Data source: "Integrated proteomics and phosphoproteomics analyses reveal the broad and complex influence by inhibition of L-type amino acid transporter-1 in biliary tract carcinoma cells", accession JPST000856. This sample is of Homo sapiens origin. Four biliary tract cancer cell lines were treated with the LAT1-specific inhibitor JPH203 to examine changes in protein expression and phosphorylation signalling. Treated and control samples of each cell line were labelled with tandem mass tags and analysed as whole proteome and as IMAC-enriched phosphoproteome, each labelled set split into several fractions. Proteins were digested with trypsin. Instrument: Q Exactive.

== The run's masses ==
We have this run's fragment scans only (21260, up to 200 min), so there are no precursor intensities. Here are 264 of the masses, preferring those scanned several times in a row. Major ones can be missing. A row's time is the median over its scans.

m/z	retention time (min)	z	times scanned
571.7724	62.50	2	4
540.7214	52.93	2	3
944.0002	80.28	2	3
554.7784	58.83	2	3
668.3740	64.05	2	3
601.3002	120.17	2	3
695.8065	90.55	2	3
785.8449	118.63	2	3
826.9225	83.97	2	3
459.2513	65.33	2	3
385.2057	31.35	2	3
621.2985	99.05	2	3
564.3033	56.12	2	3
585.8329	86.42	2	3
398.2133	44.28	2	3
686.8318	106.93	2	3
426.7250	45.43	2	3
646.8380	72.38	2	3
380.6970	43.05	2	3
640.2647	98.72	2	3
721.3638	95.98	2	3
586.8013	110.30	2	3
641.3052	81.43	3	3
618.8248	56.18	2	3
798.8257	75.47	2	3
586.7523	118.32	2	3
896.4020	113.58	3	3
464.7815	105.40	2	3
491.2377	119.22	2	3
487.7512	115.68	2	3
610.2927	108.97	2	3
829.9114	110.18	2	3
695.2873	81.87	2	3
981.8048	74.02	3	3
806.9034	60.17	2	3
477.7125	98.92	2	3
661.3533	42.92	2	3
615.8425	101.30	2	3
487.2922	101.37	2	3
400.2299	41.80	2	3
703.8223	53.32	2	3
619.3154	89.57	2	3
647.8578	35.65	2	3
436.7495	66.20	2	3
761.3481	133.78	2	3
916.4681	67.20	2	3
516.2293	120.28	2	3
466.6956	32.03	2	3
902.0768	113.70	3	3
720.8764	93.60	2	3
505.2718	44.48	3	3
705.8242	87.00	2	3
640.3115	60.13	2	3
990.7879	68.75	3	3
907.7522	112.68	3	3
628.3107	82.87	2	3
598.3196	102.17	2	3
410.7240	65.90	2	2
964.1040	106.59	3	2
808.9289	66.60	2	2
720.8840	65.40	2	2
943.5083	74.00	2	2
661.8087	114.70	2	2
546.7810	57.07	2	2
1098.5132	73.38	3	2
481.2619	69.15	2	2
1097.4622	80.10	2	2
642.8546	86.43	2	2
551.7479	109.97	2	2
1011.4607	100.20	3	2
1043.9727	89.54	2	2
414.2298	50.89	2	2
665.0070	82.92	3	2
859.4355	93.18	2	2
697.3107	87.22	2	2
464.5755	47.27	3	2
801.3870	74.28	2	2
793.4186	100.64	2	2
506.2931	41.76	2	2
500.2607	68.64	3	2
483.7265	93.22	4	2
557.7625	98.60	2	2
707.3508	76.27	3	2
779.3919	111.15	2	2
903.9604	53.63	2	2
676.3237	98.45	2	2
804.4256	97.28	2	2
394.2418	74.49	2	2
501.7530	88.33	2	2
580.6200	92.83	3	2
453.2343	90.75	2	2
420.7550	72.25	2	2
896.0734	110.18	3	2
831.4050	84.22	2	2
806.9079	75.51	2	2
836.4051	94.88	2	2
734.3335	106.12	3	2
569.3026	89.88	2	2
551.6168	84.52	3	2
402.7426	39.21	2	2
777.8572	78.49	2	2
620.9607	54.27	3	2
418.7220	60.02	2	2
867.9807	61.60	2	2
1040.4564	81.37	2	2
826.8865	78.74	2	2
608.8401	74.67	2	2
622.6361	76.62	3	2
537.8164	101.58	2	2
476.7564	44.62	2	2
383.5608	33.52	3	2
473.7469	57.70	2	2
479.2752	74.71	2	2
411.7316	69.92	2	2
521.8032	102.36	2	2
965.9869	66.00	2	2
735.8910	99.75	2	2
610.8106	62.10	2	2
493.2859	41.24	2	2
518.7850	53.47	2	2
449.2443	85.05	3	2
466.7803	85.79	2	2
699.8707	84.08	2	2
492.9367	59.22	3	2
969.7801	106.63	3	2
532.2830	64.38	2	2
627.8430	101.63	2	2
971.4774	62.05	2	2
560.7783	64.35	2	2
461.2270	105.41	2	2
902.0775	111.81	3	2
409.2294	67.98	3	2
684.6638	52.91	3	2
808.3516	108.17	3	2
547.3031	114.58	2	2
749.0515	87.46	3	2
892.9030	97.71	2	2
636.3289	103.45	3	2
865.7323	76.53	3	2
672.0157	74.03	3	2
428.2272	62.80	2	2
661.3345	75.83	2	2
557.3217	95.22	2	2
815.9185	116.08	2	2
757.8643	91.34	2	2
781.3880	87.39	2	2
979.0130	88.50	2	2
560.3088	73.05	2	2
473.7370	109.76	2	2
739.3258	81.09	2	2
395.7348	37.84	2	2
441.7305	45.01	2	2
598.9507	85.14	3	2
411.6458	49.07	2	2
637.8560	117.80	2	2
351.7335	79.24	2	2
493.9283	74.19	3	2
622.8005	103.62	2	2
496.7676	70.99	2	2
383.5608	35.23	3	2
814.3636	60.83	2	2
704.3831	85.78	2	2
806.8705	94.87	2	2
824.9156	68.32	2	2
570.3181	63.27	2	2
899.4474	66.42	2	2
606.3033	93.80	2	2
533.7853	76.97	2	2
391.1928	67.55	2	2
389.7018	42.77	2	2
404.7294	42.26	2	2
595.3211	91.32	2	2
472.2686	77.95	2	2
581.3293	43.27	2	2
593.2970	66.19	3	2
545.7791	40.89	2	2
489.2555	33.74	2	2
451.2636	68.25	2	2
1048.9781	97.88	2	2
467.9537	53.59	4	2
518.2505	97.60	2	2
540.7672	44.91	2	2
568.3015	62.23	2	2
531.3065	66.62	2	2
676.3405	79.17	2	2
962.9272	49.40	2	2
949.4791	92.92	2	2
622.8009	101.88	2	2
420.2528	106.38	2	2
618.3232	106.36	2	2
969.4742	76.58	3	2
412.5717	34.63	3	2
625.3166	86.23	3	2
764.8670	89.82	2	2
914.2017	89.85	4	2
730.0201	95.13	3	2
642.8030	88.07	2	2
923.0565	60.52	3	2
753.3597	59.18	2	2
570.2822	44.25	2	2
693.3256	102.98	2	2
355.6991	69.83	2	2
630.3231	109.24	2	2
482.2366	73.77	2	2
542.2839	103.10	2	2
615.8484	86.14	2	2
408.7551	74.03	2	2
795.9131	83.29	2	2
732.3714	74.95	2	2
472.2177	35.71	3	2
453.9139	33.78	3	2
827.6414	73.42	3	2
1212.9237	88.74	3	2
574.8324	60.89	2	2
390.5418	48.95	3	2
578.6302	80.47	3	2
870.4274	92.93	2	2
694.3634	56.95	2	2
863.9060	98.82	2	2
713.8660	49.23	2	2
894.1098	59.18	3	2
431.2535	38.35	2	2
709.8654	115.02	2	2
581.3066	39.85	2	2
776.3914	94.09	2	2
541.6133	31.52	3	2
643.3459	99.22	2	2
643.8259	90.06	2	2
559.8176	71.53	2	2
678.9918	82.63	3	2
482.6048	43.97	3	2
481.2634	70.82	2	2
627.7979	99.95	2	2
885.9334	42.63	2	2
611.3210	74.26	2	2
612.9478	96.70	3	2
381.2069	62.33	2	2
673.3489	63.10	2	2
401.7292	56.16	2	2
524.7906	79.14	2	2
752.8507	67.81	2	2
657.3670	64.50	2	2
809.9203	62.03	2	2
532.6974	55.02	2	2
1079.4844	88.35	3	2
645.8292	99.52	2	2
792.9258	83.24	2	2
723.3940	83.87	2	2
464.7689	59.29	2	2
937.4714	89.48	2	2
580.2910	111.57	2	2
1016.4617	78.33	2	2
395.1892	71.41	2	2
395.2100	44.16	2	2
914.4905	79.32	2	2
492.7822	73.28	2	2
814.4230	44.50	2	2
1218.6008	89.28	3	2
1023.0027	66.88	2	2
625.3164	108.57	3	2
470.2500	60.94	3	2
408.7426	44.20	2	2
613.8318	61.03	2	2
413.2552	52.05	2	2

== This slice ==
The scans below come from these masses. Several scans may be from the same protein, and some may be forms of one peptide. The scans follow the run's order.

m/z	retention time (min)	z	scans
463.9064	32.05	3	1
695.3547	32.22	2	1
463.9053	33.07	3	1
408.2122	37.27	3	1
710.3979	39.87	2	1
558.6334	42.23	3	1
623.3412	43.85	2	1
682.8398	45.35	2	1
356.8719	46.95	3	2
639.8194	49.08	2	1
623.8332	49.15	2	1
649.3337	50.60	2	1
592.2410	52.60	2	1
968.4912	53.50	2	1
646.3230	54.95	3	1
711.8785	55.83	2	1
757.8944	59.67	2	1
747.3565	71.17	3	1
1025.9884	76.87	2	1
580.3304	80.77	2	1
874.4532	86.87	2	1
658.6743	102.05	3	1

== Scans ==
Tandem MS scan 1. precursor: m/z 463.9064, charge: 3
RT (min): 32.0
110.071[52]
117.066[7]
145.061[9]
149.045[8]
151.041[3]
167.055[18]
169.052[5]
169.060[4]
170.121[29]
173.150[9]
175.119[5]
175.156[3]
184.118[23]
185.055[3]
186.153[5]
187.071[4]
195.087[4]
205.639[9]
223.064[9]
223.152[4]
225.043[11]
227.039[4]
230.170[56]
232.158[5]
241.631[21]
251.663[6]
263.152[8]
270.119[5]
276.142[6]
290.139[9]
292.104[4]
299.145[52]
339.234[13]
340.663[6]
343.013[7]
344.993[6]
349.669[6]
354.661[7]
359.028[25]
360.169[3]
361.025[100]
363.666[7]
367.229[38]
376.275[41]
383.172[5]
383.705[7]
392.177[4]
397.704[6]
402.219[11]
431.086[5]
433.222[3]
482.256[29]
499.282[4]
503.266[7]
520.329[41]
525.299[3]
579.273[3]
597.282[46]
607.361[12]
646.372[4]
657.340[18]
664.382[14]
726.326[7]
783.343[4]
Proposed sequence: (+229.16)-HDN(+0.98)EGSGSK(+229.16)
Confidence in the match: 99%
From: X-ray repair cross-complementing protein 6 (XRCC6, P12956)
Fragment matches:
- 376.275: y_1 +K(+229.16)
- 232.158: y_2 2+ +S
- 520.329: y_3 +G
- 607.361: y_4 +S
- 664.382: y_5 +G
- 367.229: b_1 +(+229.16)-H
- 184.118: b_1 2+
- 482.256: b_2 +D
- 241.631: b_2 2+
- 597.282: b_3 +N(+0.98)
- 299.145: b_3 2+
- 726.326: b_4 +E
- 363.666: b_4 2+
- 783.343: b_5 +G
- 392.177: b_5 2+
- 223.152: y_2-H2O 2+
- 251.663: y_3-H2O 2+
- 646.372: y_5-H2O
- 579.273: b_3-H2O
- 290.139: b_3-H2O 2+
- 354.661: b_4-H2O 2+
- 383.172: b_5-H2O 2+
- 339.234: a_1
- 117.066: GS-CO internal
- 145.061: GS internal
- 169.060: EG-H2O internal
- 187.071: EG internal
- 110.071: H immonium
- 230.170: whole tag

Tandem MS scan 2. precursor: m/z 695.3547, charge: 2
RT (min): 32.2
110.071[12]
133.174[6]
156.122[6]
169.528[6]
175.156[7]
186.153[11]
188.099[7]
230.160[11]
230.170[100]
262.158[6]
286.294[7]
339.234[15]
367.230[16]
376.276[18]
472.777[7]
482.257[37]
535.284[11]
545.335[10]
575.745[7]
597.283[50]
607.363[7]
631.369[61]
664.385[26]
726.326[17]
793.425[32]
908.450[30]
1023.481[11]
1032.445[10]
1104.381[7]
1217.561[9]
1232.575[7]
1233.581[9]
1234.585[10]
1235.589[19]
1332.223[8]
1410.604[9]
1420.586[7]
Same neutral mass as scan 1, at another charge and at about the same time. Recurring here: that scan's b_1, b_2, b_3, b_4, y_1, y_4 and y_5.
Proposed sequence: (+229.16)-HDN(+0.98)EGSGSK(+229.16)
Confidence in the match: 99%
From: X-ray repair cross-complementing protein 6 (XRCC6, P12956)
Fragment matches:
- 376.276: y_1 +K(+229.16)
- 607.363: y_4 +SGS
- 664.385: y_5 +G
- 793.425: y_6 +E
- 908.450: y_7 +N(+0.98)
- 1023.481: y_8 +D
- 367.230: b_1 +(+229.16)-H
- 482.257: b_2 +D
- 597.283: b_3 +N(+0.98)
- 726.326: b_4 +E
- 339.234: a_1
- 110.071: H immonium
- 230.170: whole tag

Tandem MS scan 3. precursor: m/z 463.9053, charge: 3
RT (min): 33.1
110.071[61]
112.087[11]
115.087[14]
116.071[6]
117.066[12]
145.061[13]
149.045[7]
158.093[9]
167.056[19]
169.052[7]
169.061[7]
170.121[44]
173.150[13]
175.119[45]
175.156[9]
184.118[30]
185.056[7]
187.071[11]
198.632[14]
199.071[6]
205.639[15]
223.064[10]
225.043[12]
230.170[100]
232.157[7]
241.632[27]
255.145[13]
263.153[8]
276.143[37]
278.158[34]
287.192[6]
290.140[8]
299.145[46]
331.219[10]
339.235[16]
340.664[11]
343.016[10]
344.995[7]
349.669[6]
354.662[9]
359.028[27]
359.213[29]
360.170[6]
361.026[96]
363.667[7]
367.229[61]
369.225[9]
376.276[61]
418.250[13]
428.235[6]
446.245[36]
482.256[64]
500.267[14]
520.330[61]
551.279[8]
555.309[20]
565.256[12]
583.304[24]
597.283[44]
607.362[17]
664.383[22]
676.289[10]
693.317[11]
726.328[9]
Same neutral mass as scan 2, in a different charge state. Recurring here: that scan's b_1, b_2, b_3, b_4, y_1, y_4 and y_5.
Proposed sequence: (+229.16)-HDN(+0.98)EGSGSK(+229.16)
Confidence in the match: 99%
From: X-ray repair cross-complementing protein 6 (XRCC6, P12956)
Fragment matches:
- 376.276: y_1 +K(+229.16)
- 232.157: y_2 2+ +S
- 520.330: y_3 +G
- 607.362: y_4 +S
- 664.383: y_5 +G
- 367.229: b_1 +(+229.16)-H
- 184.118: b_1 2+
- 482.256: b_2 +D
- 241.632: b_2 2+
- 597.283: b_3 +N(+0.98)
- 299.145: b_3 2+
- 726.328: b_4 +E
- 363.667: b_4 2+
- 290.140: b_3-H2O 2+
- 354.662: b_4-H2O 2+
- 339.235: a_1
- 110.071: H immonium
- 230.170: whole tag

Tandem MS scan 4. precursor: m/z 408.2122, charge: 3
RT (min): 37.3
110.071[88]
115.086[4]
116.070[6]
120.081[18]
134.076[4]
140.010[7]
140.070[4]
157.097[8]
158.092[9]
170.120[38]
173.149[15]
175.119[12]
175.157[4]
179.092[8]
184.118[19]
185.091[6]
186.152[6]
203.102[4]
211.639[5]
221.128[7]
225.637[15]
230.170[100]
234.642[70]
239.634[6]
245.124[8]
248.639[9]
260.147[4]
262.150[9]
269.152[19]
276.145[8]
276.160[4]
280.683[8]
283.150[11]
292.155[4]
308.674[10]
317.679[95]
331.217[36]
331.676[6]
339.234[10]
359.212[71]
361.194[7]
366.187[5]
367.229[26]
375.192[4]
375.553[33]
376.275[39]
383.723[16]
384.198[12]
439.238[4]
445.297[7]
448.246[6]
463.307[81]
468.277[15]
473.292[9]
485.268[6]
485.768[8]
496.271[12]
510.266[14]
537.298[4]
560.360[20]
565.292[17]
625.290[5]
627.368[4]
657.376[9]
Proposed sequence: no reliable match

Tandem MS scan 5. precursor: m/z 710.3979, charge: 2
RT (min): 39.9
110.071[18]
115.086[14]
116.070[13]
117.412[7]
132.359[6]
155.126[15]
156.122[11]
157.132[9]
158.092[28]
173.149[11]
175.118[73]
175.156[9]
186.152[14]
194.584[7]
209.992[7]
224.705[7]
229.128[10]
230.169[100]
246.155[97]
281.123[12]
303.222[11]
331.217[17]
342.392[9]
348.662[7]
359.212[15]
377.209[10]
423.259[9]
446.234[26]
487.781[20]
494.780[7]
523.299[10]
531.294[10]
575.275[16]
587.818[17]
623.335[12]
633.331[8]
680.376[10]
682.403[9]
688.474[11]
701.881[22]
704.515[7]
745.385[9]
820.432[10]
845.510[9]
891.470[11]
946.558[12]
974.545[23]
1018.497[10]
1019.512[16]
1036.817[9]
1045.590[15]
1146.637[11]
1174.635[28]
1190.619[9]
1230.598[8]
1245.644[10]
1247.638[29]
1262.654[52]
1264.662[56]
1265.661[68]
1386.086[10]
Proposed sequence: (+229.16)-EK(+229.16)EEAEAR
Confidence in the match: 95%
From: DnaJ homolog subfamily C member 2 (DNAJC2, Q99543)
Fragment matches:
- 175.118: y_1 +R
- 246.155: y_2 +A
- 446.234: y_4 +AE
- 575.275: y_5 +E
- 531.294: y_7 2+ +K(+229.16)E
- 359.212: b_1 +(+229.16)-E
- 845.510: b_3 +K(+229.16)E
- 974.545: b_4 +E
- 487.781: b_4 2+
- 1045.590: b_5 +A
- 523.299: b_5 2+
- 1174.635: b_6 +E
- 587.818: b_6 2+
- 623.335: b_7 2+ +A
- 158.092: y_1-NH3
- 229.128: y_2-NH3
- 331.217: a_1
- 688.474: a_2
- 946.558: a_4
- 1146.637: a_6
- 701.881: p-NH3 2+
- 230.169: whole tag

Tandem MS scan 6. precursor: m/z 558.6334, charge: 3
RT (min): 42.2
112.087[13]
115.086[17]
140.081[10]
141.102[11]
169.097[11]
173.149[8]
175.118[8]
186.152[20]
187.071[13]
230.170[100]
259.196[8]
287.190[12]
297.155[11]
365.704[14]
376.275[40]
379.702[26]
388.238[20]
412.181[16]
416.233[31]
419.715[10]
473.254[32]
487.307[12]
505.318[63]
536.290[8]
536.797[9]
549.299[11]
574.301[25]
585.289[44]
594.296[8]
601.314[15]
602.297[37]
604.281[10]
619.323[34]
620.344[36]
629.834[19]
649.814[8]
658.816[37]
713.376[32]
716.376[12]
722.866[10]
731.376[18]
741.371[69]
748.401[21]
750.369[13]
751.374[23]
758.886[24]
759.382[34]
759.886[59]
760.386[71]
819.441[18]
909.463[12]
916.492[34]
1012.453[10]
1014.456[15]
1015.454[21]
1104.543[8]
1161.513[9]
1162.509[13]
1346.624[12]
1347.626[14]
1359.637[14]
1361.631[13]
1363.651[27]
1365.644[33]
Proposed sequence: (+229.16)-GEGERPAQN(+0.98)EK(+229.16)
Confidence in the match: 99%
From: Heterogeneous nuclear ribonucleoprotein M (HNRNPM, P52272)
Fragment matches:
- 376.275: y_1 +K(+229.16)
- 505.318: y_2 +E
- 620.344: y_3 +N(+0.98)
- 748.401: y_4 +Q
- 819.441: y_5 +A
- 916.492: y_6 +P
- 536.797: y_7 2+ +R
- 629.834: y_9 2+ +GE
- 287.190: b_1 +(+229.16)-G
- 416.233: b_2 +E
- 473.254: b_3 +G
- 602.297: b_4 +E
- 379.702: b_5 2+ +R
- 585.289: b_9 2+
- 649.814: b_10 2+ +E
- 487.307: y_2-H2O
- 731.376: y_4-NH3
- 741.371: b_5-NH3
- 419.715: b_6-NH3 2+
- 909.463: b_7-NH3
- 259.196: a_1
- 388.238: a_2
- 574.301: a_4
- 141.102: PA-CO internal
- 169.097: PA internal
- 187.071: EG internal
- 297.155: PAQ internal
- 412.181: PAQN(+0.98) internal
- 112.087: R-NH3 immonium
- 230.170: whole tag

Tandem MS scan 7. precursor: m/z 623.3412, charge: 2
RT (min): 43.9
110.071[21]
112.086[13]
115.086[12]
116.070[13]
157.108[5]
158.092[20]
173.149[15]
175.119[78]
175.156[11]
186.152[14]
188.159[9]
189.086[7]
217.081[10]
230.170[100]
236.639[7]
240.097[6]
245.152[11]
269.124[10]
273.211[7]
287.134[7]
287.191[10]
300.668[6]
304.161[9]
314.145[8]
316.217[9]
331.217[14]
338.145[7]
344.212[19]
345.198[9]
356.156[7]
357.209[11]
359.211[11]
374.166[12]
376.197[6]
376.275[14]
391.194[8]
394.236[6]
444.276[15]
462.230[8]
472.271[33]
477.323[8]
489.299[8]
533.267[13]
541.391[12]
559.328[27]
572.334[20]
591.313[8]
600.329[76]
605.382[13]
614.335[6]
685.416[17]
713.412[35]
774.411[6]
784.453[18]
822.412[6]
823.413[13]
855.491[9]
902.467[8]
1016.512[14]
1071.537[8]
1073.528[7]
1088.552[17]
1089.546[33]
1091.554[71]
Proposed sequence: (+229.16)-GGQQLAASER
Confidence in the match: 99%
From: Obscurin-like protein 1 (OBSL1, O75147)
Fragment matches:
- 175.119: y_1 +R
- 304.161: y_2 +E
- 391.194: y_3 +S
- 462.230: y_4 +A
- 533.267: y_5 +A
- 774.411: y_7 +QL
- 902.467: y_8 +Q
- 287.191: b_1 +(+229.16)-G
- 344.212: b_2 +G
- 472.271: b_3 +Q
- 600.329: b_4 +Q
- 713.412: b_5 +L
- 784.453: b_6 +A
- 855.491: b_7 +A
- 157.108: y_1-H2O
- 158.092: y_1-NH3
- 287.134: y_2-NH3
- 374.166: y_3-NH3
- 316.217: a_2
- 444.276: a_3
- 572.334: a_4
- 685.416: a_5
- 614.335: p-H2O 2+
- 314.145: GQQ internal
- 112.086: R-NH3 immonium
- 230.170: whole tag

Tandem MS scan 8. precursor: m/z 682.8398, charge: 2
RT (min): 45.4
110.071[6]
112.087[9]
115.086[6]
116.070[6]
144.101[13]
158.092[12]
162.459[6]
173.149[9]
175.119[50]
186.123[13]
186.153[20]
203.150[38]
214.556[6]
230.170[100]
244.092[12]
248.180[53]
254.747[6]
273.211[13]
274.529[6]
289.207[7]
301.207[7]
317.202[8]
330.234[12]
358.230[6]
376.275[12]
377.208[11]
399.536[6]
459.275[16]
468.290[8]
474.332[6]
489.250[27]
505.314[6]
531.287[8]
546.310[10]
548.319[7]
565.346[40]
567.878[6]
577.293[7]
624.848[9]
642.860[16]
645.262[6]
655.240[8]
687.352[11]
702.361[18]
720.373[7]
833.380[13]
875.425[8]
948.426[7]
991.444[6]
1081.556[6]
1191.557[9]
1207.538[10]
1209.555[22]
Proposed sequence: not identified

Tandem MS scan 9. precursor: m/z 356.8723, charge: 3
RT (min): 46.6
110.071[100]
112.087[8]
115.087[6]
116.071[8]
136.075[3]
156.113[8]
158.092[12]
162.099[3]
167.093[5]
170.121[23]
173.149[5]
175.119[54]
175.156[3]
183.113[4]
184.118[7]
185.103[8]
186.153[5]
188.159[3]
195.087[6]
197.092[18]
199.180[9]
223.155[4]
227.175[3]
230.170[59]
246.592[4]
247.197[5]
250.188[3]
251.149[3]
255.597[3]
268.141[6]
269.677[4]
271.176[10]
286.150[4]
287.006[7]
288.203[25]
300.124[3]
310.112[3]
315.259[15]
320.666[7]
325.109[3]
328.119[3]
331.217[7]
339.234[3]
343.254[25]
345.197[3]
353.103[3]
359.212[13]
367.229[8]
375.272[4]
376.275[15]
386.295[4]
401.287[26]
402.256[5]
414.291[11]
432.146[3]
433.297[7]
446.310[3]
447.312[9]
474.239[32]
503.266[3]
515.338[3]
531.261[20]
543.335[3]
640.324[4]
Proposed sequence: (+229.16)-EDGHILR
Confidence in the match: 99%
From: Serine protease FAM111B (FAM111B, Q6SJ93)
Fragment matches:
- 175.119: y_1 +R
- 288.203: y_2 +L
- 401.287: y_3 +I
- 269.677: y_4 2+ +H
- 359.212: b_1 +(+229.16)-E
- 474.239: b_2 +D
- 531.261: b_3 +G
- 158.092: y_1-NH3
- 271.176: y_2-NH3
- 331.217: a_1
- 503.266: a_3
- 167.093: GH-CO internal
- 195.087: GH internal
- 199.180: IL-CO internal
- 223.155: HI-CO internal
- 227.175: IL internal
- 251.149: HI internal
- 310.112: DGH internal
- 110.071: H immonium
- 112.087: R-NH3 immonium
- 230.170: whole tag

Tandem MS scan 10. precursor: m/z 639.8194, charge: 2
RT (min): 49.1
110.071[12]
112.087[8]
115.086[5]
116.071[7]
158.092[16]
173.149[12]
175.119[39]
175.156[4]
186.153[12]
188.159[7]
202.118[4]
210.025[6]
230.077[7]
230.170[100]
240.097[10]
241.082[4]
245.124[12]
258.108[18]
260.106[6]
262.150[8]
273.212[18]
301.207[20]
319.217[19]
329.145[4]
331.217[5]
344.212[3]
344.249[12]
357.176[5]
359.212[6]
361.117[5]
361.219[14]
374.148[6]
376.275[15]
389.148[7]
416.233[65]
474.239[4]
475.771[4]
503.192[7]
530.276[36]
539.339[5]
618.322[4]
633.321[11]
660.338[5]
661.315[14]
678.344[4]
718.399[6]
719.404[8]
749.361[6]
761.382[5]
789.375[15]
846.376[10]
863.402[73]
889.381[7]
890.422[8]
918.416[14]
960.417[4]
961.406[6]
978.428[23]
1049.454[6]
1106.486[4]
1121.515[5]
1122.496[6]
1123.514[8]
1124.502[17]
Proposed sequence: (+229.16)-AN(+0.98)NMQEVSR
Confidence in the match: 99%
From: Mitochondrial disaggregase (CLPB, Q9H078)
Fragment matches:
- 175.119: y_1 +R
- 262.150: y_2 +S
- 361.219: y_3 +V
- 618.322: y_5 +QE
- 749.361: y_6 +M
- 863.402: y_7 +N
- 978.428: y_8 +N(+0.98)
- 301.207: b_1 +(+229.16)-A
- 416.233: b_2 +N(+0.98)
- 530.276: b_3 +N
- 661.315: b_4 +M
- 789.375: b_5 +Q
- 918.416: b_6 +E
- 158.092: y_1-NH3
- 245.124: y_2-NH3
- 846.376: y_7-NH3
- 960.417: y_8-H2O
- 961.406: y_8-NH3
- 273.212: a_1
- 633.321: a_4
- 761.382: a_5
- 890.422: a_6
- 230.077: N(+0.98)N internal
- 240.097: QE-H2O internal
- 258.108: QE internal
- 260.106: MQ internal
- 357.176: QEV internal
- 361.117: N(+0.98)NM internal
- 374.148: NMQ internal
- 389.148: MQE internal
- 503.192: NMQE internal
- 112.087: R-NH3 immonium
- 230.170: whole tag

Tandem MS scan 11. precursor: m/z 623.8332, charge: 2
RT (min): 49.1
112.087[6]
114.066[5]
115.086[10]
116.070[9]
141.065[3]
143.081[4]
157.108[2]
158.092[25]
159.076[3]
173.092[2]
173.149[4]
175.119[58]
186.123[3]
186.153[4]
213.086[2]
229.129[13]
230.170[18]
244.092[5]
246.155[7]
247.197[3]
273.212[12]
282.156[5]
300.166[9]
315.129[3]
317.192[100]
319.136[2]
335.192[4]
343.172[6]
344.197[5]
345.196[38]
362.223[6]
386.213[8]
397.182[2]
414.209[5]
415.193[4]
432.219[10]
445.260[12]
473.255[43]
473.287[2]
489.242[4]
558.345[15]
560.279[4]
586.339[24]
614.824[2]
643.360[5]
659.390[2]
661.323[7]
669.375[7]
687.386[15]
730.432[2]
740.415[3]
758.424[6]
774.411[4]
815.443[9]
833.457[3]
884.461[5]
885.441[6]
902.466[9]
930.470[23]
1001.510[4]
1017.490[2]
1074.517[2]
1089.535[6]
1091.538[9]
Proposed sequence: (+229.16)-DQITAGN(+0.98)AAR
Confidence in the match: 99%
From: Bifunctional phosphoribosylaminoimidazole carboxylase/phosphoribosylaminoimidazole succinocarboxamide synthetase (PAICS, P22234)
Fragment matches:
- 175.119: y_1 +R
- 246.155: y_2 +A
- 317.192: y_3 +A
- 432.219: y_4 +N(+0.98)
- 489.242: y_5 +G
- 560.279: y_6 +A
- 661.323: y_7 +T
- 774.411: y_8 +I
- 902.466: y_9 +Q
- 345.196: b_1 +(+229.16)-D
- 473.255: b_2 +Q
- 586.339: b_3 +I
- 687.386: b_4 +T
- 758.424: b_5 +A
- 815.443: b_6 +G
- 930.470: b_7 +N(+0.98)
- 1001.510: b_8 +A
- 157.108: y_1-H2O
- 158.092: y_1-NH3
- 229.129: y_2-NH3
- 300.166: y_3-NH3
- 414.209: y_4-H2O
- 415.193: y_4-NH3
- 884.461: y_9-H2O
- 885.441: y_9-NH3
- 669.375: b_4-H2O
- 740.415: b_5-H2O
- 445.260: a_2
- 558.345: a_3
- 659.390: a_4
- 730.432: a_5
- 614.824: p-H2O 2+
- 115.086: AA-CO internal
- 143.081: AA internal
- 173.092: TA internal
- 244.092: AGN(+0.98) internal
- 315.129: AGN(+0.98)A internal
- 112.087: R-NH3 immonium
- 230.170: whole tag

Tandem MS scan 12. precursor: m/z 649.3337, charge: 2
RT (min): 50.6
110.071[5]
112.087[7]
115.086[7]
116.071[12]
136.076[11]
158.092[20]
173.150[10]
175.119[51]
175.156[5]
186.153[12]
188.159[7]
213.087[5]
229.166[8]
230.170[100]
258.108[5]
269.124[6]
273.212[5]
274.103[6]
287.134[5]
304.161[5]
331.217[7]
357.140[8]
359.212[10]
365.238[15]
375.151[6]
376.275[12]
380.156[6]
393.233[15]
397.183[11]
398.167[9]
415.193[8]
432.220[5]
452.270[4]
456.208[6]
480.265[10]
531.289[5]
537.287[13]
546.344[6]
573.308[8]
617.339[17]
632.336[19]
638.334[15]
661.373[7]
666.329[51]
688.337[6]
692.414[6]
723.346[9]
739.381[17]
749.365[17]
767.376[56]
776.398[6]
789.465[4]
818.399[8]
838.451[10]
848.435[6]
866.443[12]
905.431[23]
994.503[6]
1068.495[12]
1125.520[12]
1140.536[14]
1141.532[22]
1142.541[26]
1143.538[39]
Proposed sequence: (+229.16)-YSGETVQER
Confidence in the match: 99%
From: Complex I assembly factor TIMMDC1, mitochondrial (TIMMDC1, Q9NPL8)
Fragment matches:
- 175.119: y_1 +R
- 304.161: y_2 +E
- 432.220: y_3 +Q
- 531.289: y_4 +V
- 632.336: y_5 +T
- 818.399: y_7 +GE
- 905.431: y_8 +S
- 393.233: b_1 +(+229.16)-Y
- 480.265: b_2 +S
- 537.287: b_3 +G
- 666.329: b_4 +E
- 767.376: b_5 +T
- 866.443: b_6 +V
- 994.503: b_7 +Q
- 158.092: y_1-NH3
- 287.134: y_2-NH3
- 415.193: y_3-NH3
- 749.365: b_5-H2O
- 848.435: b_6-H2O
- 365.238: a_1
- 452.270: a_2
- 638.334: a_4
- 739.381: a_5
- 838.451: a_6
- 258.108: QE internal
- 274.103: SGE internal
- 375.151: SGET internal
- 112.087: R-NH3 immonium
- 136.076: Y immonium
- 230.170: whole tag

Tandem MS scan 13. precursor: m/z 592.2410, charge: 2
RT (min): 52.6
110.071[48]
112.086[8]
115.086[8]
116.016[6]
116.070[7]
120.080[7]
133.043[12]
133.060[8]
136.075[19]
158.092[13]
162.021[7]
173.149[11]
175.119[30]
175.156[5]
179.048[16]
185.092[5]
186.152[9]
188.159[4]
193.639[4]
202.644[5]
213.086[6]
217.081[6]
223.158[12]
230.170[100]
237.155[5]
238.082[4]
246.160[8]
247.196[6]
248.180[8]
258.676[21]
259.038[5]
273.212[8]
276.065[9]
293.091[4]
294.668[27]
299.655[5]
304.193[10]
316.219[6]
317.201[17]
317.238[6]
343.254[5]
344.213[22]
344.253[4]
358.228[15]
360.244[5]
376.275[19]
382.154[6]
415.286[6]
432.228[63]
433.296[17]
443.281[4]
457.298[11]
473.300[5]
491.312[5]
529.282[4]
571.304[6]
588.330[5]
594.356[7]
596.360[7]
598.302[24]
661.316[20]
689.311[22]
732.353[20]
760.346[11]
Proposed sequence: (+229.16)-SDPC(+57.02)AMNC(+57.02)
Confidence in the match: 90%
From: Protein lin-54 homolog (LIN54, Q6MZP7)
Fragment matches:
- 179.048: y_1 +C(+57.02)
- 293.091: y_2 +N
- 317.201: b_1 +(+229.16)-S
- 432.228: b_2 +D
- 529.282: b_3 +P
- 689.311: b_4 +C(+57.02)
- 760.346: b_5 +A
- 276.065: y_2-NH3
- 661.316: a_4
- 732.353: a_5
- 133.043: C(cam) immonium
- 230.170: whole tag

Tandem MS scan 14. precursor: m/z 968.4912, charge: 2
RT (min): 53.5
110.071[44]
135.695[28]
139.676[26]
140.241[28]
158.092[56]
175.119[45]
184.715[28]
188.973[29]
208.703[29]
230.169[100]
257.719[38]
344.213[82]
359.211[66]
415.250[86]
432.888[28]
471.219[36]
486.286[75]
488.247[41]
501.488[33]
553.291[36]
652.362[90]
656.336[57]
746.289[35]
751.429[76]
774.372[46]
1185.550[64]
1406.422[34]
Proposed sequence: (+229.16)-EHGVVPQADNATPSER
Confidence in the match: 90%
From: DnaJ homolog subfamily C member 2 (DNAJC2, Q99543)
Fragment matches:
- 175.119: y_1 +R
- 488.247: y_4 +PSE
- 774.372: y_7 +NAT
- 1185.550: y_11
- 359.211: b_1 +(+229.16)-E
- 553.291: b_3 +HG
- 652.362: b_4 +V
- 751.429: b_5 +V
- 158.092: y_1-NH3
- 471.219: y_4-NH3
- 110.071: H immonium
- 230.169: whole tag

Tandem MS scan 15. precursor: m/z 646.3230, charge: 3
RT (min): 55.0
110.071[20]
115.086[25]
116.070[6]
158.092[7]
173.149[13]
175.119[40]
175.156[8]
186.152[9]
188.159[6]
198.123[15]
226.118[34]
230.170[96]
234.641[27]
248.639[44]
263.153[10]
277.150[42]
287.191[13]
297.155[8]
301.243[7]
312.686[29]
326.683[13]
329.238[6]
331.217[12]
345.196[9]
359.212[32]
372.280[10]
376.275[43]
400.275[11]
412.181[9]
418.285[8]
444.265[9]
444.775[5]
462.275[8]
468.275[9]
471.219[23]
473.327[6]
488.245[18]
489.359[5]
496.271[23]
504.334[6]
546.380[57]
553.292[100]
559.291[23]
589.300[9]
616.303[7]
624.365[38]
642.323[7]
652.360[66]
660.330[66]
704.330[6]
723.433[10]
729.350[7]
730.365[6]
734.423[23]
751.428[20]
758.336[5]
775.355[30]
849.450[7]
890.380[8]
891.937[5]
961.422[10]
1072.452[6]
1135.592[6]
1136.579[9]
Relative to scan 14, the neutral mass is about 0.98 Da heavier. Shared peaks include that scan's b_1, b_3, b_4, b_5, y_1 and y_4. Shifted by that mass: that scan's y_7 to 775.355.
Proposed sequence: (+229.16)-EHGVVPQADN(+0.98)ATPSER
Confidence in the match: 99%
From: DnaJ homolog subfamily C member 2 (DNAJC2, Q99543)
Fragment matches:
- 175.119: y_1 +R
- 488.245: y_4 +PSE
- 660.330: y_6 +AT
- 775.355: y_7 +N(+0.98)
- 890.380: y_8 +D
- 961.422: y_9 +A
- 359.212: b_1 +(+229.16)-E
- 496.271: b_2 +H
- 248.639: b_2 2+
- 553.292: b_3 +G
- 277.150: b_3 2+
- 652.360: b_4 +V
- 326.683: b_4 2+
- 751.428: b_5 +V
- 158.092: y_1-NH3
- 471.219: y_4-NH3
- 642.323: y_6-H2O
- 758.336: y_7-NH3
- 1072.452: y_10-NH3
- 331.217: a_1
- 468.275: a_2
- 624.365: a_4
- 723.433: a_5
- 198.123: PQ-CO internal
- 226.118: PQ internal
- 297.155: PQA internal
- 412.181: PQAD internal
- 110.071: H immonium
- 230.170: whole tag

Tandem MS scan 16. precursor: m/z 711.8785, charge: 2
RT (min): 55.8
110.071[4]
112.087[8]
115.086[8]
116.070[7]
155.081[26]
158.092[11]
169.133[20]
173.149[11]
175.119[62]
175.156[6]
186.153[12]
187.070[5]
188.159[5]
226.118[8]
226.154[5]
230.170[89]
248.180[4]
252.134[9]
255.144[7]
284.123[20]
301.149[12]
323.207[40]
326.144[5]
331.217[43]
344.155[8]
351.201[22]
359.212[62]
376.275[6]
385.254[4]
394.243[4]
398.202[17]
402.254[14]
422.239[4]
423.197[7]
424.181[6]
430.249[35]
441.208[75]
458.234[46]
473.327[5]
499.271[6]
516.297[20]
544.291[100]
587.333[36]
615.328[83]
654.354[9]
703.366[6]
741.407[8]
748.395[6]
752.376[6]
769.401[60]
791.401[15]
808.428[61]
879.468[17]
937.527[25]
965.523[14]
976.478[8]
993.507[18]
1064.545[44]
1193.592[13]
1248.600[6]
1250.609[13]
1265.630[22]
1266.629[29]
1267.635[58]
Proposed sequence: (+229.16)-EANAPGPVPGER
Confidence in the match: 99%
From: Formylglycine-generating enzyme (SUMF1, Q8NBK3)
Fragment matches:
- 175.119: y_1 +R
- 458.234: y_4 +PGE
- 654.354: y_6 +PV
- 808.428: y_8 +PG
- 879.468: y_9 +A
- 993.507: y_10 +N
- 1064.545: y_11 +A
- 359.212: b_1 +(+229.16)-E
- 430.249: b_2 +A
- 544.291: b_3 +N
- 615.328: b_4 +A
- 769.401: b_6 +PG
- 965.523: b_8 +PV
- 158.092: y_1-NH3
- 344.155: y_3-NH3
- 441.208: y_4-NH3
- 791.401: y_8-NH3
- 976.478: y_10-NH3
- 752.376: b_6-NH3
- 331.217: a_1
- 402.254: a_2
- 516.297: a_3
- 587.333: a_4
- 741.407: a_6
- 937.527: a_8
- 703.366: p-NH3 2+
- 155.081: PG internal
- 187.070: GE internal
- 226.118: APG internal
- 252.134: PGP internal
- 284.123: PGE internal
- 351.201: PGPV internal
- 112.087: R-NH3 immonium
- 230.170: whole tag

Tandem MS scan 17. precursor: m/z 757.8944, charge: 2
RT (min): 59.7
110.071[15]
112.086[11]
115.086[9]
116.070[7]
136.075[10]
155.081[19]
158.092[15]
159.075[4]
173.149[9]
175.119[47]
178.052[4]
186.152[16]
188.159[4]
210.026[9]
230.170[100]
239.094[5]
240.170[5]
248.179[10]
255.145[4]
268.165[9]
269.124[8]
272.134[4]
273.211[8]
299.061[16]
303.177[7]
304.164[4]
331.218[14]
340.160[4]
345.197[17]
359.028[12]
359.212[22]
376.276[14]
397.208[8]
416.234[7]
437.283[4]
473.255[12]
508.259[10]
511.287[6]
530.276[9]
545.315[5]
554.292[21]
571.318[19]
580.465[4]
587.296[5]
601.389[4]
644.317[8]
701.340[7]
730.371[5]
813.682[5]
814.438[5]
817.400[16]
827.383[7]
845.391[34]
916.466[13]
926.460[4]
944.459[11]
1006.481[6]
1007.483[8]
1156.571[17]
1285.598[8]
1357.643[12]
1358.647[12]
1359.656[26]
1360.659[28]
Proposed sequence: (+229.16)-Q(+0.98)GGGGGGGSVPGIER
Confidence in the match: 99%
From: Heterogeneous nuclear ribonucleoprotein M (HNRNPM, P52272)
Fragment matches:
- 175.119: y_1 +R
- 304.164: y_2 +E
- 571.318: y_5 +PGI
- 814.438: y_8 +GSV
- 1156.571: y_14
- 359.212: b_1 +(+229.16)-Q(+0.98)
- 416.234: b_2 +G
- 473.255: b_3 +G
- 530.276: b_4 +G
- 587.296: b_5 +G
- 644.317: b_6 +G
- 701.340: b_7 +G
- 845.391: b_9 +GS
- 944.459: b_10 +V
- 158.092: y_1-NH3
- 554.292: y_5-NH3
- 827.383: b_9-H2O
- 926.460: b_10-H2O
- 331.218: a_1
- 817.400: a_9
- 916.466: a_10
- 268.165: PGI internal
- 397.208: PGIE internal
- 112.086: R-NH3 immonium
- 230.170: whole tag

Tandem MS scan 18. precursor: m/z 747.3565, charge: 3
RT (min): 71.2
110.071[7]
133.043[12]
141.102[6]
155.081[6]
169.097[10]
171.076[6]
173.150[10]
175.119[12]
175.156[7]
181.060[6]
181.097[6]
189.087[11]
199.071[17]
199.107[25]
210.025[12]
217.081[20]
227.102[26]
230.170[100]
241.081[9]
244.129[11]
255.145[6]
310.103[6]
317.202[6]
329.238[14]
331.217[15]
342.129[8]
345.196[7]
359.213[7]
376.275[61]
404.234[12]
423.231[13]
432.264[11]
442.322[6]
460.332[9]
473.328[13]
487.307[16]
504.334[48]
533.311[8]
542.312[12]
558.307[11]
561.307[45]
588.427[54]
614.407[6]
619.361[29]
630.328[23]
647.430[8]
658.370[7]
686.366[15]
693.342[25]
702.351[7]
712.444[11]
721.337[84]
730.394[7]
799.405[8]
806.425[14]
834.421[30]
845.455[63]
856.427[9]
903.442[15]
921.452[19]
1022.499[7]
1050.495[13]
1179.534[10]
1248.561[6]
Proposed sequence: (+229.16)-TTEC(+57.02)ISEESEPEDQK(+229.16)
Confidence in the match: 99%
From: GrpE protein homolog 2, mitochondrial (GRPEL2, Q8TAA5)
Fragment matches:
- 376.275: y_1 +K(+229.16)
- 504.334: y_2 +Q
- 619.361: y_3 +D
- 845.455: y_5 +PE
- 423.231: y_5 2+
- 331.217: b_1 +(+229.16)-T
- 432.264: b_2 +T
- 561.307: b_3 +E
- 721.337: b_4 +C(+57.02)
- 834.421: b_5 +I
- 921.452: b_6 +S
- 1050.495: b_7 +E
- 1179.534: b_8 +E
- 487.307: y_2-NH3
- 730.394: y_4-H2O
- 903.442: b_6-H2O
- 1248.561: b_9-H2O
- 533.311: a_3
- 693.342: a_4
- 806.425: a_5
- 1022.499: a_7
- 189.087: SE-CO internal
- 199.071: SE-H2O internal
- 199.107: EP-CO internal
- 217.081: SE internal
- 227.102: EP internal
- 342.129: PED internal
- 133.043: C(cam) immonium
- 230.170: whole tag

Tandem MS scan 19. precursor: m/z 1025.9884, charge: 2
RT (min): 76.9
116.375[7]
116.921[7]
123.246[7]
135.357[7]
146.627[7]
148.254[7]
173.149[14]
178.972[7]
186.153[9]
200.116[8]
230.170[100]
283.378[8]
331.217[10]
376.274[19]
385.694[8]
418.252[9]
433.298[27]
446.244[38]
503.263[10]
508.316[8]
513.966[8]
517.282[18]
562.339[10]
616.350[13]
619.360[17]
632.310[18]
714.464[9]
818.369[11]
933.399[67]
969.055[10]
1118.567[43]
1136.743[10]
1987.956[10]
Proposed sequence: (+229.16)-TDGEGEDPEC(+57.02)LGEGK(+229.16)
Confidence in the match: 99%
From: Immunity-related GTPase family Q protein (IRGQ, Q8WZA9)
Fragment matches:
- 376.274: y_1 +K(+229.16)
- 433.298: y_2 +G
- 562.339: y_3 +E
- 619.360: y_4 +G
- 1118.567: y_8
- 331.217: b_1 +(+229.16)-T
- 446.244: b_2 +D
- 503.263: b_3 +G
- 632.310: b_4 +E
- 818.369: b_6 +GE
- 933.399: b_7 +D
- 418.252: a_2
- 230.170: whole tag

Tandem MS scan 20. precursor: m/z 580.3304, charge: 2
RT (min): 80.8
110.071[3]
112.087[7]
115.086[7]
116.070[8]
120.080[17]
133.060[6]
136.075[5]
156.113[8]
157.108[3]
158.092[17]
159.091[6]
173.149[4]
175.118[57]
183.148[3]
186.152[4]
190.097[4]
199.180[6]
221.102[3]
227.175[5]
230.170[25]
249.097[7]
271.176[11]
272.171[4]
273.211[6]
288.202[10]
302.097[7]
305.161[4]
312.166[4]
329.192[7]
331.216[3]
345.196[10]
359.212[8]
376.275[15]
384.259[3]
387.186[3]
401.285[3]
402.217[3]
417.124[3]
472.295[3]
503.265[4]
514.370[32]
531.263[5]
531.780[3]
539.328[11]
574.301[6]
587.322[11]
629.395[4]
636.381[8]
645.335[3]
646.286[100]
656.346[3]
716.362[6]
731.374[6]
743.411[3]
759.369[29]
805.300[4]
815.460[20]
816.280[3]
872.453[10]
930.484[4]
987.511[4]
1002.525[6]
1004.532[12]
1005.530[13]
Proposed sequence: (+229.16)-DGEDIILR
Confidence in the match: 99%
From: Cerebral cavernous malformations 2 protein (CCM2, Q9BSQ5)
Fragment matches:
- 175.118: y_1 +R
- 288.202: y_2 +L
- 401.285: y_3 +I
- 514.370: y_4 +I
- 629.395: y_5 +D
- 815.460: y_7 +GE
- 345.196: b_1 +(+229.16)-D
- 402.217: b_2 +G
- 531.263: b_3 +E
- 646.286: b_4 +D
- 759.369: b_5 +I
- 872.453: b_6 +I
- 157.108: y_1-H2O
- 158.092: y_1-NH3
- 271.176: y_2-NH3
- 384.259: y_3-NH3
- 503.265: a_3
- 731.374: a_5
- 199.180: II-CO internal
- 227.175: II internal
- 302.097: GED internal
- 112.087: R-NH3 immonium
- 230.170: whole tag
Likely interfering peptide: (+229.16)-ELDEEGSDPPLPGR, 3+, precursor 580.63. Ions: y_3 329.192, b_2 472.295, y_5 539.328, b_3 587.322, y_6 636.381, b_4 716.362

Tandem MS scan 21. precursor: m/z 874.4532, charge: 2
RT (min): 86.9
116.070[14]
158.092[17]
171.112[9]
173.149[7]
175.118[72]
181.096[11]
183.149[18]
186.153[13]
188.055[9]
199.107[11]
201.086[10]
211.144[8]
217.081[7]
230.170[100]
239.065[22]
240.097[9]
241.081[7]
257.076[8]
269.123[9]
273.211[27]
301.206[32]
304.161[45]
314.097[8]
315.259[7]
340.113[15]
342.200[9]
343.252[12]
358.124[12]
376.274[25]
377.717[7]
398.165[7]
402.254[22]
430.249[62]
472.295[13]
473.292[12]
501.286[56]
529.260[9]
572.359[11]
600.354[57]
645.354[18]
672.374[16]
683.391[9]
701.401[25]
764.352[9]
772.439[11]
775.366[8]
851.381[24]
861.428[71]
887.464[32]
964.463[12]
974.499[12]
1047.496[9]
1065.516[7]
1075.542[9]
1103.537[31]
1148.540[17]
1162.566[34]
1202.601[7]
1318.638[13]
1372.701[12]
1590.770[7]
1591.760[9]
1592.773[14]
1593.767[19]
Proposed sequence: (+229.16)-AEAVTADSEVLEER
Confidence in the match: 99%
From: Complex I assembly factor TIMMDC1, mitochondrial (TIMMDC1, Q9NPL8)
Fragment matches:
- 175.118: y_1 +R
- 304.161: y_2 +E
- 645.354: y_5 +VLE
- 861.428: y_7 +SE
- 1047.496: y_9 +AD
- 1148.540: y_10 +T
- 1318.638: y_12 +AV
- 301.206: b_1 +(+229.16)-A
- 430.249: b_2 +E
- 501.286: b_3 +A
- 600.354: b_4 +V
- 701.401: b_5 +T
- 772.439: b_6 +A
- 887.464: b_7 +D
- 974.499: b_8 +S
- 1103.537: b_9 +E
- 1202.601: b_10 +V
- 158.092: y_1-NH3
- 529.260: y_4-NH3
- 683.391: b_5-H2O
- 273.211: a_1
- 402.254: a_2
- 473.292: a_3
- 572.359: a_4
- 1075.542: a_9
- 171.112: AV internal
- 201.086: EA internal
- 217.081: SE internal
- 342.200: EVL internal
- 230.170: whole tag

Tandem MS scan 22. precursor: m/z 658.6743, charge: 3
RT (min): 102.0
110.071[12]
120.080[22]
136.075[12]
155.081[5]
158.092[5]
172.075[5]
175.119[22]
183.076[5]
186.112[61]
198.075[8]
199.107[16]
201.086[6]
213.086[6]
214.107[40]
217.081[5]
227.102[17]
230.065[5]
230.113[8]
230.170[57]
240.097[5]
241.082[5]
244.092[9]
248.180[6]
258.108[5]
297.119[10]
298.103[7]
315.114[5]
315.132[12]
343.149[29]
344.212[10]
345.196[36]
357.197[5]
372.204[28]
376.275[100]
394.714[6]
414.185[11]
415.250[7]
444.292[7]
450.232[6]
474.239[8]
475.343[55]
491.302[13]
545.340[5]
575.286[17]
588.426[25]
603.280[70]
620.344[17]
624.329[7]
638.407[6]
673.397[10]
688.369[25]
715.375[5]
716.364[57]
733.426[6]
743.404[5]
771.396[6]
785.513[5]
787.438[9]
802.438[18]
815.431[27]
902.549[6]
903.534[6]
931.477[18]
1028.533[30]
Proposed sequence: (+229.16)-N(+0.98)EEIVMPEEQTGLVR
Confidence in the match: 99%
From: Golgi-specific brefeldin A-resistance guanine nucleotide exchange factor 1 (GBF1, Q92538)
Fragment matches:
- 175.119: y_1 +R
- 444.292: y_4 +GLV
- 545.340: y_5 +T
- 673.397: y_6 +Q
- 802.438: y_7 +E
- 931.477: y_8 +E
- 1028.533: y_9 +P
- 345.196: b_1 +(+229.16)-N(+0.98)
- 474.239: b_2 +E
- 603.280: b_3 +E
- 716.364: b_4 +I
- 815.431: b_5 +V
- 158.092: y_1-NH3
- 575.286: a_3
- 688.369: a_4
- 787.438: a_5
- 230.170: whole tag

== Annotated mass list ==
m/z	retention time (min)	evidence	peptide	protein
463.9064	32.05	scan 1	(+229.16)-HDN(+0.98)EGSGSK(+229.16)	XRCC6
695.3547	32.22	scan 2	(+229.16)-HDN(+0.98)EGSGSK(+229.16)	XRCC6
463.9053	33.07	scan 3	(+229.16)-HDN(+0.98)EGSGSK(+229.16)	XRCC6
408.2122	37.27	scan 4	not assigned	-
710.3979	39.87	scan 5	(+229.16)-EK(+229.16)EEAEAR	DNAJC2
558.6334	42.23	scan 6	(+229.16)-GEGERPAQN(+0.98)EK(+229.16)	HNRNPM
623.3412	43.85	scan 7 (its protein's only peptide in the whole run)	(+229.16)-GGQQLAASER	OBSL1 (rests on one peptide)
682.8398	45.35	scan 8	not assigned	-
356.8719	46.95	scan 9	(+229.16)-EDGHILR	FAM111B
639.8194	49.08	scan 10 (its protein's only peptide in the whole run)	(+229.16)-AN(+0.98)NMQEVSR	CLPB (rests on one peptide)
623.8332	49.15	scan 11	(+229.16)-DQITAGN(+0.98)AAR	PAICS
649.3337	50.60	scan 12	(+229.16)-YSGETVQER	TIMMDC1
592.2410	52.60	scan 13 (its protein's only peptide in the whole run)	(+229.16)-SDPC(+57.02)AMNC(+57.02)	LIN54 (rests on one peptide)
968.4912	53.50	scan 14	(+229.16)-EHGVVPQADNATPSER	DNAJC2
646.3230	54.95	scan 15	(+229.16)-EHGVVPQADN(+0.98)ATPSER	DNAJC2
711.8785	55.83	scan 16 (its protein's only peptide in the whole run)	(+229.16)-EANAPGPVPGER	SUMF1 (rests on one peptide)
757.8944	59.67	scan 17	(+229.16)-Q(+0.98)GGGGGGGSVPGIER	HNRNPM
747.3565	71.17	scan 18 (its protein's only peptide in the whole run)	(+229.16)-TTEC(+57.02)ISEESEPEDQK(+229.16)	GRPEL2 (rests on one peptide)
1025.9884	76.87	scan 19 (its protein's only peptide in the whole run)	(+229.16)-TDGEGEDPEC(+57.02)LGEGK(+229.16)	IRGQ (rests on one peptide)
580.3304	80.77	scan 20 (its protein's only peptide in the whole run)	(+229.16)-DGEDIILR	CCM2 (rests on one peptide)
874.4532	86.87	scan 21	(+229.16)-AEAVTADSEVLEER	TIMMDC1
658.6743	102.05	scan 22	(+229.16)-N(+0.98)EEIVMPEEQTGLVR	GBF1

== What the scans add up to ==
- Scans 5, 14 and 15: 2 peptides of DnaJ homolog subfamily C member 2 (DNAJC2, Q99543). These scans cover residues 425-432 and 528-543 of its 621 residues.
- Scans 6 and 17: 2 peptides of Heterogeneous nuclear ribonucleoprotein M (HNRNPM, P52272). These scans cover residues 38-48 and 389-403 of its 730 residues.
- Scans 12 and 21: 2 peptides of Complex I assembly factor TIMMDC1, mitochondrial (TIMMDC1, Q9NPL8). These scans cover residues 25-38 and 212-220 of its 285 residues.